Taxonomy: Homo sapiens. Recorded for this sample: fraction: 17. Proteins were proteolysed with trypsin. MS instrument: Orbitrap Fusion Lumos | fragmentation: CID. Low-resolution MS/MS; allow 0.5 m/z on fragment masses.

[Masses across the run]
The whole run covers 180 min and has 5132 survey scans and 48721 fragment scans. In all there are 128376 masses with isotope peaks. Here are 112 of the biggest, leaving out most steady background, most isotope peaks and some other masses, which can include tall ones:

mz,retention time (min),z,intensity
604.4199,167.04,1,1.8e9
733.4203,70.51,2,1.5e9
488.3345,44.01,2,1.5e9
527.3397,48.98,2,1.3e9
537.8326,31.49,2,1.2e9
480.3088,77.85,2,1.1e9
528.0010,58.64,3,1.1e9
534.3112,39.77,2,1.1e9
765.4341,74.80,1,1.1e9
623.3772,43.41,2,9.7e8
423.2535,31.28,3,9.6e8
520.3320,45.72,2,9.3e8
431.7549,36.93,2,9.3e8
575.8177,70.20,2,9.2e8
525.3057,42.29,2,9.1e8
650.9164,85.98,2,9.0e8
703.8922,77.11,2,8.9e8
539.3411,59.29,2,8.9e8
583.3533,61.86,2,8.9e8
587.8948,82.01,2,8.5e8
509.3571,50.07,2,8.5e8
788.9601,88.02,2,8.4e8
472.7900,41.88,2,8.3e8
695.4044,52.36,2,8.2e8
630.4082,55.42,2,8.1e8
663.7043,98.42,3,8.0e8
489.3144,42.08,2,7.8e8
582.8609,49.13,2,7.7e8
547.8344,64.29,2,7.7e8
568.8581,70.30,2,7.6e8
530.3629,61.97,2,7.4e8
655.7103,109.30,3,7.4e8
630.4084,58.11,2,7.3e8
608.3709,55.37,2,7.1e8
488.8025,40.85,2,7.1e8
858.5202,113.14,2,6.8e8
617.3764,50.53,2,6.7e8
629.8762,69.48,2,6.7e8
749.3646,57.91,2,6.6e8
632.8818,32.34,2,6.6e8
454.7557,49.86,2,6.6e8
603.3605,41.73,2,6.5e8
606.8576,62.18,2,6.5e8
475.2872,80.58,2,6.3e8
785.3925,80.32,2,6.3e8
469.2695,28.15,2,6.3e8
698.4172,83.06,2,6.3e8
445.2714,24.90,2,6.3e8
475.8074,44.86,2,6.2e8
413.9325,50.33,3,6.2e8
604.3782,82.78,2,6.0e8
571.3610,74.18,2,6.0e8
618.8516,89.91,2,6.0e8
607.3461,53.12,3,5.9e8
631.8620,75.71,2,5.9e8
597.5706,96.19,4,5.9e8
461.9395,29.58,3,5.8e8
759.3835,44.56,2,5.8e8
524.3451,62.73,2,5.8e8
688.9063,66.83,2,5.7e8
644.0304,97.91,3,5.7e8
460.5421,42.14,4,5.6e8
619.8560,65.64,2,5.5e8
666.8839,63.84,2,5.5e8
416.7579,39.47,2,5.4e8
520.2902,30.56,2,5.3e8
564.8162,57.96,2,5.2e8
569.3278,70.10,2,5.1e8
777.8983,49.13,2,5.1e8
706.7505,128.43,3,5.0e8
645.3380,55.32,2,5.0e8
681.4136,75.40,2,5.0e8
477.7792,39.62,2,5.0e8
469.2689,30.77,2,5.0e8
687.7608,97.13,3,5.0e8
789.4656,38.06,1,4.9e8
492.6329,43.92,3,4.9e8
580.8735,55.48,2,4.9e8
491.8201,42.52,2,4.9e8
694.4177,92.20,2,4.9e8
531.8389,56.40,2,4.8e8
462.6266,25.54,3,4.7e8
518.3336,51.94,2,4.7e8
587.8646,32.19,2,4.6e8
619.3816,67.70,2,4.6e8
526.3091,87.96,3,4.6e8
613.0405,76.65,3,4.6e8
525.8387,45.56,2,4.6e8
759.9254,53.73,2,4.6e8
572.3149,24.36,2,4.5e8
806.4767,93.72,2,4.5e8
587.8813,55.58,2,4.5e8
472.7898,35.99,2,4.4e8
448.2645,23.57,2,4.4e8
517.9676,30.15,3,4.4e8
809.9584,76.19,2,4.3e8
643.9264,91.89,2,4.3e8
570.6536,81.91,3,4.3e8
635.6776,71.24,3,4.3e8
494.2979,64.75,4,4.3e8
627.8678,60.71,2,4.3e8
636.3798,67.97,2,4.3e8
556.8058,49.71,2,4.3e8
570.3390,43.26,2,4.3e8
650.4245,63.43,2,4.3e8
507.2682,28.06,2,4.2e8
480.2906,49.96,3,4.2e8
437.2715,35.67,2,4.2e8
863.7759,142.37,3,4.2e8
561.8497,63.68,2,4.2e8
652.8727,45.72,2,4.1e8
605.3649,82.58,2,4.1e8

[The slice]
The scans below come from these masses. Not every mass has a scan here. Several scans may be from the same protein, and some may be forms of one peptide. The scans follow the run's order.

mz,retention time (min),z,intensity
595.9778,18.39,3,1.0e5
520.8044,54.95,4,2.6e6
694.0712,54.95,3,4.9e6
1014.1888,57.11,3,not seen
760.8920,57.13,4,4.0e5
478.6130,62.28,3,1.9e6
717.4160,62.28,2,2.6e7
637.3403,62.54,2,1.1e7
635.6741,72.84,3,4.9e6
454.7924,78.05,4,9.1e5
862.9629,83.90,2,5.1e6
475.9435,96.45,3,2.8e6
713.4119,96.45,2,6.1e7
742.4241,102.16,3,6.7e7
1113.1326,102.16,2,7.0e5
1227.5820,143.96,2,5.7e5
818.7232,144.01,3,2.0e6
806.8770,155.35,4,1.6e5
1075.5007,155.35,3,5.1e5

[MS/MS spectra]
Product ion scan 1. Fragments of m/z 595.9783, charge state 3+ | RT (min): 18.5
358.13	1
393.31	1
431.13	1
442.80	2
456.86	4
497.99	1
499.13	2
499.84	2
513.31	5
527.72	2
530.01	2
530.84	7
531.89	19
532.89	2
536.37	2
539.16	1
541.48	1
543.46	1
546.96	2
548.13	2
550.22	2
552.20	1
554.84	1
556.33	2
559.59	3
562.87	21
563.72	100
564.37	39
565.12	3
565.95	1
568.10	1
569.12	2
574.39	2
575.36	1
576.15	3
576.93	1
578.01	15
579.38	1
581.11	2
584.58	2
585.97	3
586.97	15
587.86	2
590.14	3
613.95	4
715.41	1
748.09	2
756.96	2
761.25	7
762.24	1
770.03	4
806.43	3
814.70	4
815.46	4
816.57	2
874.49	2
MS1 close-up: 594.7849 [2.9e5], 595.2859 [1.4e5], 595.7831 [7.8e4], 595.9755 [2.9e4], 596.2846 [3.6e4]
Annotated peaks:
806.43  b11++
Matches:
#1 [TMT6plex]-YPPQQQQQQQQR | 0.90
From: AT-rich interactive domain-containing protein 1A (ARID1A, O14497)

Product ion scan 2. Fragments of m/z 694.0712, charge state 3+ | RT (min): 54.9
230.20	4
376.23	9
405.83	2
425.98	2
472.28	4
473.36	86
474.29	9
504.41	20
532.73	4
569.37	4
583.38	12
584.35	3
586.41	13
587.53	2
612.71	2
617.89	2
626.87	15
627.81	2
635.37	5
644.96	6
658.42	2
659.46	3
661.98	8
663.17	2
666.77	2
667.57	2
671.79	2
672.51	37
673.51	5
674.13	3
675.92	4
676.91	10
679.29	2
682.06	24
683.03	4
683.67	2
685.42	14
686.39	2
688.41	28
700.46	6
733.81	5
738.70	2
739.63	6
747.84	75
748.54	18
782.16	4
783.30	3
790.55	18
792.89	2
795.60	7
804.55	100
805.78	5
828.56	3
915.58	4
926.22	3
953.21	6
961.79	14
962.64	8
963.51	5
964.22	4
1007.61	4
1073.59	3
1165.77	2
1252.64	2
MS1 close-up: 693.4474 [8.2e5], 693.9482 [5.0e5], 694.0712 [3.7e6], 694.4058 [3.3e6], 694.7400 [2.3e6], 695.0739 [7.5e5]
Annotated peaks:
376.23  y1
473.36  y2
474.29  y2 iso1
504.41  b5++
532.73  b6++
569.37  y3-NH3
583.38  b7++
586.41  y3
626.87  b8++
682.06  b9-H2O++
688.41  precursor-H2O+++
700.46  y4
747.84  b10++ or y12++
804.55  b11++
828.56  y5
915.58  y6
1007.61  b5
1073.59  y8
1165.77  b7
1252.64  b8
Matches:
#1 [TMT6plex]-K[TMT6plex]GSFEGTSQNLPK[TMT6plex] | 0.99
From: Zinc finger CCHC domain-containing protein 9 (ZCCHC9, Q8N567)

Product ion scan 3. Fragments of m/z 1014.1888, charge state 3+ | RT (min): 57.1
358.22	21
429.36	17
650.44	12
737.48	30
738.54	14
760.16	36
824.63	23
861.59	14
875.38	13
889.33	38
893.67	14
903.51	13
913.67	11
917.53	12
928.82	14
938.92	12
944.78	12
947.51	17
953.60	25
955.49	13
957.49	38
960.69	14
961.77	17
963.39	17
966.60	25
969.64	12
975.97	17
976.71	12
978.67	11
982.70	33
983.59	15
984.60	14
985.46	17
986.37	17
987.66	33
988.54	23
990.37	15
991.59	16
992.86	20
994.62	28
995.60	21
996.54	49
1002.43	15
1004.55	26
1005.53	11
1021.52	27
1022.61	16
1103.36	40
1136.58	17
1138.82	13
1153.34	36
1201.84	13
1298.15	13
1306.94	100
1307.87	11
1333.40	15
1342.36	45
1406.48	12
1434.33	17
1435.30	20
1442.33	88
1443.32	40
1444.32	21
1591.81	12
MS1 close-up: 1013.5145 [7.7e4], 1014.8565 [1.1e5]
Annotated peaks:
358.22  b1
429.36  b2
650.44  y3
737.48  y4
738.54  y4 iso1
760.16  b9++
824.63  b10++
875.38  y6-H2O or a6
889.33  b11++
893.67  y6
903.51  b6
1004.55  y7-NH3 or a7
1021.52  y7
1022.61  y7 iso1
1103.36  b15++
1136.58  y8
1201.84  y16++
1306.94  y18++
1333.40  b19++ or y19-H2O++
1342.36  y19++
Matches:
#1 [TMT6plex]-QAPLTYEK[TMT6plex]EEEQDQGVSC[Carbamidomethyl]NK[TMT6plex] | 0.99
From: AT-rich interactive domain-containing protein 1A (ARID1A, O14497)

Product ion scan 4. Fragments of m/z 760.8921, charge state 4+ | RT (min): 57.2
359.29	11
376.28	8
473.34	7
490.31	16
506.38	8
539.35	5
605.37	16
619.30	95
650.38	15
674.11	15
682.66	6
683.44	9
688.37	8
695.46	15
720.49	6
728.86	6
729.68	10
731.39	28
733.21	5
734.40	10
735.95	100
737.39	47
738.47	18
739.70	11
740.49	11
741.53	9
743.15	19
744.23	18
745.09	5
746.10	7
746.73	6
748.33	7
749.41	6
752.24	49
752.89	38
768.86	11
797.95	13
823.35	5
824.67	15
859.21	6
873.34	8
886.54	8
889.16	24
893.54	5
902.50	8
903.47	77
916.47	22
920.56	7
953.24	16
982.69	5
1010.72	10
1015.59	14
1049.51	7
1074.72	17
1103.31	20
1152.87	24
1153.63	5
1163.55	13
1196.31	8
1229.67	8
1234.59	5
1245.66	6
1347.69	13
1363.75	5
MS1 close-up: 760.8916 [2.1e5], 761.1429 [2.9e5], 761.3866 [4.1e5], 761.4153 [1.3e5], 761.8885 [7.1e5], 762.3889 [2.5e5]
The same neutral mass as scan 3, in a different charge state and at about the same time. The peaks in common include that scan's b6, b10++, b11++, b15++, y3, y4 and y6.
Annotated peaks:
359.29  y1-NH3
376.28  y1
473.34  y2-NH3
490.31  y2
650.38  y3
688.37  y10-H2O++
695.46  b8++
720.49  y4-NH3
737.39  y4
738.47  y4 iso1
740.49  b5
752.89  y11-H2O++
824.67  b10++
886.54  b6-NH3
889.16  b11++
893.54  y6
903.47  b6
953.24  b12++
1010.72  b13++
1015.59  b7-NH3
1074.72  b14++
1103.31  b15++
1152.87  b16++
1196.31  b17++
Matches:
#1 [TMT6plex]-QAPLTYEK[TMT6plex]EEEQDQGVSC[Carbamidomethyl]NK[TMT6plex] | 0.99
From: AT-rich interactive domain-containing protein 1A (ARID1A, O14497)

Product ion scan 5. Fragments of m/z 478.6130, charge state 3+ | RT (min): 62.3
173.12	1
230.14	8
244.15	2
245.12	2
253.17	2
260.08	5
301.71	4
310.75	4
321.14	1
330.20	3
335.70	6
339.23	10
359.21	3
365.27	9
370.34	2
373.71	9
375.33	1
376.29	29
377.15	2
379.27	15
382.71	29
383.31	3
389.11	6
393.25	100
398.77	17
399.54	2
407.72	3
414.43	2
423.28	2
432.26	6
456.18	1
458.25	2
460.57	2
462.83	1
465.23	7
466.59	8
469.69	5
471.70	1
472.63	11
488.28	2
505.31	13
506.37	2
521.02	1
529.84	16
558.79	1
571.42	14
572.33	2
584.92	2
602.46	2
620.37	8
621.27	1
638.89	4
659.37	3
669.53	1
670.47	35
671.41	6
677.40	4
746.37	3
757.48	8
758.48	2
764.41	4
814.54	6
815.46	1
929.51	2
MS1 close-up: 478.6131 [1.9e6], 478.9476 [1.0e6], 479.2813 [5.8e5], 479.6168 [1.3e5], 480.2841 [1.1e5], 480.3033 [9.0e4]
Annotated peaks:
310.75  y3++
330.20  y4-H2O++
335.70  b4++
339.23  y4++
373.71  y5-H2O++
376.29  y1
377.15  y1 iso1
379.27  b5++
382.71  y5++
398.77  b6-H2O++
407.72  b6++
432.26  y6++
465.23  b7++
472.63  precursor-H2O+++
488.28  y2-NH3
505.31  y2
506.37  y2 iso1
529.84  b8++
571.42  b3
572.33  b3 iso1
602.46  y3-H2O
620.37  y3
621.27  y3 iso1
659.37  y4-H2O
670.47  b4
671.41  b4 iso1
677.40  y4
746.37  y5-H2O
757.48  b5
758.48  b5 iso1
764.41  y5
814.54  b6
815.46  b6 iso1
929.51  b7
Matches:
#1 [TMT6plex]-DLIVSGDEK[TMT6plex] | 0.99
From: Gem-associated protein 5 (GEMIN5, Q8TEQ6)

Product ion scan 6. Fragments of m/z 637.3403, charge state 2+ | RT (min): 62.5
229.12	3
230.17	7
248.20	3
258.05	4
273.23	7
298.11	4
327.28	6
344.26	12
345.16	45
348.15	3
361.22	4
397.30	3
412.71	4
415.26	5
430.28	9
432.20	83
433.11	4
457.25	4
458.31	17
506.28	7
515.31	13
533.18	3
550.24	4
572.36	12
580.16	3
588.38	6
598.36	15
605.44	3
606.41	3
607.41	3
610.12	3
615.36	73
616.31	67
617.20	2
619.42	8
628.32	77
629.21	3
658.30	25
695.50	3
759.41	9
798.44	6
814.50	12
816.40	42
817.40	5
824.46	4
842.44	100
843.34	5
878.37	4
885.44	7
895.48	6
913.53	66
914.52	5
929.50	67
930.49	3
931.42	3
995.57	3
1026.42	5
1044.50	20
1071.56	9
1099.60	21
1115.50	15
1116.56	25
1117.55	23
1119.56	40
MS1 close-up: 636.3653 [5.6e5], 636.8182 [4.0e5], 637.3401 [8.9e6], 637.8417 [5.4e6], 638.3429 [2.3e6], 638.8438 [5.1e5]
Annotated peaks:
344.26  y2-NH3
345.16  b1
361.22  y2
415.26  y3-NH3
430.28  a2
432.20  y3
433.11  y3 iso1
458.31  b2
515.31  b3
588.38  a4
598.36  b4-H2O
628.32  precursor-H2O++
658.30  y5
695.50  b5-H2O
759.41  y6
798.44  y7-H2O
814.50  a6
816.40  y7
817.40  y7 iso1
824.46  b6-H2O
842.44  b6
843.34  b6 iso1
895.48  b7-H2O
913.53  b7
914.52  b7 iso1
929.50  y8
930.49  y8 iso1
1071.56  a8
1099.60  b8
Matches:
#1 [TMT6plex]-DIGTPEAWR | 0.99
From: AT-rich interactive domain-containing protein 1A (ARID1A, O14497)

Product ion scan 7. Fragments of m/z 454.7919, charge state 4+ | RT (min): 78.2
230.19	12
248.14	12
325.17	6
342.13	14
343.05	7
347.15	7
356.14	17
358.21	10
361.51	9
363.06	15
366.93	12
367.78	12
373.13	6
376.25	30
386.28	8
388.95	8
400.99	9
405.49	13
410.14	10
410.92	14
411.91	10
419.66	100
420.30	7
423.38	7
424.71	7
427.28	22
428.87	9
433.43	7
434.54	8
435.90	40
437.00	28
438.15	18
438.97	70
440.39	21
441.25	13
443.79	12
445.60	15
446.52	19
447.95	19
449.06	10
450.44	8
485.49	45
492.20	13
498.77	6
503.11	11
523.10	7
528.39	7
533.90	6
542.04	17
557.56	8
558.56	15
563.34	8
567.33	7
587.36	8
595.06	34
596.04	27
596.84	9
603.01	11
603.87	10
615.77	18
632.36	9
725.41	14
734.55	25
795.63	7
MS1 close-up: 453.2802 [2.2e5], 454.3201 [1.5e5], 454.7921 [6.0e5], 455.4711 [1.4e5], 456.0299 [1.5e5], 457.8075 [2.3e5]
Annotated peaks:
376.25  y1
435.90  y3++
440.39  b2
485.49  y4++
542.04  y5++
587.36  b3
615.77  y6++
734.55  b4
Matches:
#1 [TMT6plex]-IPM[Oxidation]FIVHK[TMT6plex]K[TMT6plex] | 0.99
From: Prolyl endopeptidase (PREP, P48147)

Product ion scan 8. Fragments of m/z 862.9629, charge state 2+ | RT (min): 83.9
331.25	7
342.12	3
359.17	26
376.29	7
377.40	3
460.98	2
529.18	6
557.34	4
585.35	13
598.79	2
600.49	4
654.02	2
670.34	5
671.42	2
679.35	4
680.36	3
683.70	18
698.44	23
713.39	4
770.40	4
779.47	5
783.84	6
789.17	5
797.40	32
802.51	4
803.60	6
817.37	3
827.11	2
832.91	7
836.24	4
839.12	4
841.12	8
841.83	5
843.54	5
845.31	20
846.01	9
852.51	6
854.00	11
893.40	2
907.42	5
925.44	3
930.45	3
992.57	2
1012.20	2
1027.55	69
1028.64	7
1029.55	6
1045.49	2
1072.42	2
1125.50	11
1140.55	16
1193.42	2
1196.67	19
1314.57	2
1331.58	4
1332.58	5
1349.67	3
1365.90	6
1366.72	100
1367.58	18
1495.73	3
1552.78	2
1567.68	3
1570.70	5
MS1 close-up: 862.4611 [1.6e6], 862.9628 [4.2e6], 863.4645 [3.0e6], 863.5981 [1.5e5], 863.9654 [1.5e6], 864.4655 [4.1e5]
Annotated peaks:
331.25  a1
359.17  b1
529.18  y5
557.34  a3
585.35  b3
600.49  y6
670.34  a4
683.70  y13++
698.44  b4
713.39  y7
770.40  y8
854.00  precursor-H2O++
930.45  y9
1027.55  y10
1028.64  y10 iso1
1125.50  b8
1140.55  y11
1196.67  b9
1349.67  y13-NH3
1366.72  y13
1367.58  y13 iso1
Matches:
#1 [TMT6plex]-EPELPC[Carbamidomethyl]GLAPAVSR | 0.99
From: Gem-associated protein 5 (GEMIN5, Q8TEQ6)

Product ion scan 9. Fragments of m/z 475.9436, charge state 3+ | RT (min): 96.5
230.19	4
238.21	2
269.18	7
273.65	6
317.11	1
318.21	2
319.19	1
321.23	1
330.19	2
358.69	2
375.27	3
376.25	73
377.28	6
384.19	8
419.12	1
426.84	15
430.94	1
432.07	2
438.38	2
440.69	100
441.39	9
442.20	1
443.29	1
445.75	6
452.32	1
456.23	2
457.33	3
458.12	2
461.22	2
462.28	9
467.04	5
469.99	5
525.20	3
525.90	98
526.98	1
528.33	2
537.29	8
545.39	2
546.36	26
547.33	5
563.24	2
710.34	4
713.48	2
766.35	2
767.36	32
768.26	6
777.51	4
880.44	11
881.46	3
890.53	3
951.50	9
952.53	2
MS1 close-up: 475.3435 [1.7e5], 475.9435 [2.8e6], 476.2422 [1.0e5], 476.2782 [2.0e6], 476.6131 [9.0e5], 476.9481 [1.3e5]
Annotated peaks:
238.21  y2++
273.65  y3++
330.19  y4++
358.69  y5++
375.27  b5-H2O++
376.25  y1
377.28  y1 iso1
384.19  b5++
440.69  b6++
457.33  y2-H2O
525.90  b8++
528.33  y3-H2O
546.36  y3
547.33  y3 iso1
563.24  b3
710.34  b4
767.36  b5
768.26  b5 iso1
880.44  b6
881.46  b6 iso1
951.50  b7
952.53  b7 iso1
Matches:
#1 [TMT6plex]-DSMFGIAVK[TMT6plex] | 0.99
From: Integrin alpha-6 (ITGA6, P23229)

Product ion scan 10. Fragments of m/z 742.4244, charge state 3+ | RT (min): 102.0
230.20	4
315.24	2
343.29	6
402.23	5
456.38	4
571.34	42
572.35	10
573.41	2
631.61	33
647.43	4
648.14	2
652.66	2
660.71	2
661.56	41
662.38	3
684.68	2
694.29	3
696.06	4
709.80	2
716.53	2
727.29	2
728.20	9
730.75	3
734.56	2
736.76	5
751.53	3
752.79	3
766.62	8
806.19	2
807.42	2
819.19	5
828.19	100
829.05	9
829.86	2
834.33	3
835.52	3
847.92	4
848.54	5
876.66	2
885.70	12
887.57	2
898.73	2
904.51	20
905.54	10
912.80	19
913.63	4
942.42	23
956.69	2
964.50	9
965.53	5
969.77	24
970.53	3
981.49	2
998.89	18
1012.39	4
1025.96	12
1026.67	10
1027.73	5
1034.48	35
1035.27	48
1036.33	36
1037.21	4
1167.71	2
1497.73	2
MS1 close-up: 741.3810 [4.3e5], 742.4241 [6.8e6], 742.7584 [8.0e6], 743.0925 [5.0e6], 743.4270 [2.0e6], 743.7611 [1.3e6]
Annotated peaks:
343.29  b1
402.23  y3
456.38  b2
571.34  b3
572.35  b3 iso1
631.61  y8++
661.56  b7++
694.29  y5
696.06  y9++
716.53  b4-H2O
736.76  precursor-H2O+++
766.62  b9++
807.42  y6
828.19  y11++
835.52  b5
847.92  b10++
876.66  y12-H2O++
885.70  y12++
904.51  y7
905.54  y7 iso1
912.80  b11++
942.42  y13++
964.50  b6
965.53  b6 iso1
969.77  b12++
1025.96  b13++
Matches:
#1 [TMT6plex]-LLDYTEK[TMT6plex]PLYENLR | 0.99
From: Serine/threonine-protein kinase VRK1 (VRK1, Q99986)

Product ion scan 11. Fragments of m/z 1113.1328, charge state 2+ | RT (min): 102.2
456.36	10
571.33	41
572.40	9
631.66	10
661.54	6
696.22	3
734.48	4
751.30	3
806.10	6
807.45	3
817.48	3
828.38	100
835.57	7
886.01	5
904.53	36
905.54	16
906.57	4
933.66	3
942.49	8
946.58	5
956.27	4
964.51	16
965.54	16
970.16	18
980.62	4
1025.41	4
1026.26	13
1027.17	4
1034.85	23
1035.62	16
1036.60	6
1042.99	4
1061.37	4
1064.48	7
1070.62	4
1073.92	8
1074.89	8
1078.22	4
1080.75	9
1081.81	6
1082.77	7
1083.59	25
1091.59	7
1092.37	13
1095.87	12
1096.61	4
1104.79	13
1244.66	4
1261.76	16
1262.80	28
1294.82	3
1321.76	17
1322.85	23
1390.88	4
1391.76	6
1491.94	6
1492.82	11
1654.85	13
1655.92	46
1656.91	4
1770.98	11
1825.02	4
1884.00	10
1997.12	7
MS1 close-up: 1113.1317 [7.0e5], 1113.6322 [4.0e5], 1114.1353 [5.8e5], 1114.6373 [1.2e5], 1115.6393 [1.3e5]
Same neutral mass as scan 10, in a different charge state and at about the same time. The peaks in common include that scan's b2, b3, b5, b6, b13++, y7, y8++ and y11++.
Annotated peaks:
456.36  b2
571.33  b3
572.40  b3 iso1
631.66  y8++
734.48  b4
817.48  b5-H2O
828.38  y11++
835.57  b5
904.53  y7
905.54  y7 iso1
946.58  b6-H2O
964.51  b6
1026.26  b13++
1244.66  y8-NH3
1261.76  y8
1321.76  b7
1491.94  y10
1654.85  y11
Matches:
#1 [TMT6plex]-LLDYTEK[TMT6plex]PLYENLR | 0.99
From: Serine/threonine-protein kinase VRK1 (VRK1, Q99986)

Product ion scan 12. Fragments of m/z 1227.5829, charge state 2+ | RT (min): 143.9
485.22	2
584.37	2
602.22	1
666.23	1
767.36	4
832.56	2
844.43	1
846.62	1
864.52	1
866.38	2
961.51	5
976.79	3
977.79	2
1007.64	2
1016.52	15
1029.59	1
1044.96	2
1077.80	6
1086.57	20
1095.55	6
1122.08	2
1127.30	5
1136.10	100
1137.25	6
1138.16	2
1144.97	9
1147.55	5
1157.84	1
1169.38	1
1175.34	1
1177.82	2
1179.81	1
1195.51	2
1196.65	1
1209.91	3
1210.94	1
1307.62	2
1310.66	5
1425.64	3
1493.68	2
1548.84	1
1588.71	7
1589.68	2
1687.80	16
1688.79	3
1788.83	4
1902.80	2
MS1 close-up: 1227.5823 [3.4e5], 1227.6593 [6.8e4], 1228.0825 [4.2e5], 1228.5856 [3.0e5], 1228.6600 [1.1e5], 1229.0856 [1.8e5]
Annotated peaks:
767.36  y7
832.56  b5
866.38  y8
961.51  b6
1147.55  b8
1310.66  b9
1425.64  b10
1588.71  b11
1589.68  b11 iso1
1687.80  b12
1688.79  b12 iso1
1788.83  b13
1902.80  b14
Matches:
#1 [TMT6plex]-LIDNFEGEYDYVTNEGTVF | 0.99
From: Prolyl endopeptidase (PREP, P48147)

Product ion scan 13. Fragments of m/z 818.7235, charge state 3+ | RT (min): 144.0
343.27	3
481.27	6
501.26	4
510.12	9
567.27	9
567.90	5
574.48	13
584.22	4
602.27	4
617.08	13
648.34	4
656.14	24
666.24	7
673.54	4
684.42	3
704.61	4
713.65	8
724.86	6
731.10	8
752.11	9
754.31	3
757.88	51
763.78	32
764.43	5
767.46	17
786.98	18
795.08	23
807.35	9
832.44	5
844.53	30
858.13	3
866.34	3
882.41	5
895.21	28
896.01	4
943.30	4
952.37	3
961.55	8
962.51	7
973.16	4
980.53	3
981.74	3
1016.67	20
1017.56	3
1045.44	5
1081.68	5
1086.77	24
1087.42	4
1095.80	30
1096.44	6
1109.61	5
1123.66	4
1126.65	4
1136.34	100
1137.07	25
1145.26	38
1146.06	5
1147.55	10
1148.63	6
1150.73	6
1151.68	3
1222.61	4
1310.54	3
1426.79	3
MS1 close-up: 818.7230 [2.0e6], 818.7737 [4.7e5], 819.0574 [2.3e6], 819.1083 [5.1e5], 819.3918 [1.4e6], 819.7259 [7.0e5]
Same neutral mass as scan 12, at another charge and at about the same time. Shared peaks include that scan's b5, b6, b8, b9, y7 and y8.
Annotated peaks:
343.27  b1
574.48  b8++
648.34  y6-H2O
656.14  b9++
666.24  y6
713.65  b10++
767.46  y7
795.08  b11++
832.44  b5
844.53  b12++
866.34  y8
895.21  b13++
961.55  b6
1016.67  b15++
1086.77  b17-H2O++
1095.80  b17++
1136.34  b18-H2O++
1145.26  b18++
1147.55  b8
1148.63  b8 iso1
1310.54  b9
Matches:
#1 [TMT6plex]-LIDNFEGEYDYVTNEGTVF | 0.90
From: Prolyl endopeptidase (PREP, P48147)

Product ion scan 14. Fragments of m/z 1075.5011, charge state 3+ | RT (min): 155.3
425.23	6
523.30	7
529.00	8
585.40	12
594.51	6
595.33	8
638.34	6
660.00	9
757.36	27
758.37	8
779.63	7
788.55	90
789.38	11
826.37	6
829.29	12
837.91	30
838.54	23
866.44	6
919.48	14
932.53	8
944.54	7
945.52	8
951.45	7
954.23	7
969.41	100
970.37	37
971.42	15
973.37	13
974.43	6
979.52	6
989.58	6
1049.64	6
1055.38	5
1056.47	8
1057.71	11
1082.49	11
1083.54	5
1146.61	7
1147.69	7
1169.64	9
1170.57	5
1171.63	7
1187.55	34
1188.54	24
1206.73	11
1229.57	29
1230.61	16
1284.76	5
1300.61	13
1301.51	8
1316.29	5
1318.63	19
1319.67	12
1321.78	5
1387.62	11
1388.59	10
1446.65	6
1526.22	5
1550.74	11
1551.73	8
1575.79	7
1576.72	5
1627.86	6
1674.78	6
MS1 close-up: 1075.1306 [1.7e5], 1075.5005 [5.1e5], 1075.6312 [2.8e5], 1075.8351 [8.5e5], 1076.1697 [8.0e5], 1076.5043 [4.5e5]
Annotated peaks:
425.23  y3
523.30  y4-NH3
595.33  b3
660.00  b10++
757.36  y6
758.37  y6 iso1
788.55  b12++
826.37  b6
837.91  b13++
919.48  b14++
951.45  y8-H2O
969.41  y8
970.37  y8 iso1
973.37  b7
974.43  b7 iso1
989.58  b16-H2O++
1056.47  b8-H2O
1082.49  y9
1083.54  y9 iso1
1169.64  b9-H2O
1170.57  b9-H2O iso1
1187.55  b9
1188.54  b9 iso1
1229.57  y10
1230.61  y10 iso1
1300.61  y11
1301.51  y11 iso1
1318.63  b10
1319.67  b10 iso1
1387.62  y12
1388.59  y12 iso1
1446.65  b11
1550.74  y13
1551.73  y13 iso1
1575.79  b12
1576.72  b12 iso1
1674.78  b13
Matches:
#1 [TMT6plex]-SYDSGSFTIMQEVYSAFLPDGC[Carbamidomethyl]DHLR | 0.99
From: Gem-associated protein 5 (GEMIN5, Q8TEQ6)

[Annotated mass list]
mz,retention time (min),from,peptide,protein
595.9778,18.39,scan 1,[TMT6plex]-YPPQQQQQQQQR,ARID1A
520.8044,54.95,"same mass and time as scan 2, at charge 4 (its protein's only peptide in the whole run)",[TMT6plex]-K[TMT6plex]GSFEGTSQNLPK[TMT6plex],ZCCHC9 (rests on one peptide)
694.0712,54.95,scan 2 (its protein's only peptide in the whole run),[TMT6plex]-K[TMT6plex]GSFEGTSQNLPK[TMT6plex],ZCCHC9 (rests on one peptide)
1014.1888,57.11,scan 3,[TMT6plex]-QAPLTYEK[TMT6plex]EEEQDQGVSC[Carbamidomethyl]NK[TMT6plex],ARID1A
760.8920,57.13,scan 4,[TMT6plex]-QAPLTYEK[TMT6plex]EEEQDQGVSC[Carbamidomethyl]NK[TMT6plex],ARID1A
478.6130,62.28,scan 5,[TMT6plex]-DLIVSGDEK[TMT6plex],GEMIN5
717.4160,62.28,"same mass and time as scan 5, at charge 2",[TMT6plex]-DLIVSGDEK[TMT6plex],GEMIN5
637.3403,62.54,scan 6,[TMT6plex]-DIGTPEAWR,ARID1A
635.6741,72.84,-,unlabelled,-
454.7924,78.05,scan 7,[TMT6plex]-IPM[Oxidation]FIVHK[TMT6plex]K[TMT6plex],PREP
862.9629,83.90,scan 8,[TMT6plex]-EPELPC[Carbamidomethyl]GLAPAVSR,GEMIN5
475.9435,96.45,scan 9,[TMT6plex]-DSMFGIAVK[TMT6plex],ITGA6
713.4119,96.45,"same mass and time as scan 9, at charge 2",[TMT6plex]-DSMFGIAVK[TMT6plex],ITGA6
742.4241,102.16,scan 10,[TMT6plex]-LLDYTEK[TMT6plex]PLYENLR,VRK1
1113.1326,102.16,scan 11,[TMT6plex]-LLDYTEK[TMT6plex]PLYENLR,VRK1
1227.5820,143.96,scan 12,[TMT6plex]-LIDNFEGEYDYVTNEGTVF,PREP
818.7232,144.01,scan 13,[TMT6plex]-LIDNFEGEYDYVTNEGTVF,PREP
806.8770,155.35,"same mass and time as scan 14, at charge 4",[TMT6plex]-SYDSGSFTIMQEVYSAFLPDGC[Carbamidomethyl]DHLR,GEMIN5
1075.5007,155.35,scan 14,[TMT6plex]-SYDSGSFTIMQEVYSAFLPDGC[Carbamidomethyl]DHLR,GEMIN5

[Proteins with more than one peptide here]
- Scans 1, 3, 4 and 6: 3 peptides of AT-rich interactive domain-containing protein 1A (ARID1A, O14497). These scans cover residues 1324-1335, 1663-1671 and 2026-2045 of its 2285 residues.
- Scans 5, 8 and 14: 3 peptides of Gem-associated protein 5 (GEMIN5, Q8TEQ6). These scans cover residues 123-131, 788-801 and 1234-1259 of its 1508 residues.
- Scans 7, 12 and 13: 2 peptides of Prolyl endopeptidase (PREP, P48147). These scans cover residues 282-300 and 450-458 of its 710 residues.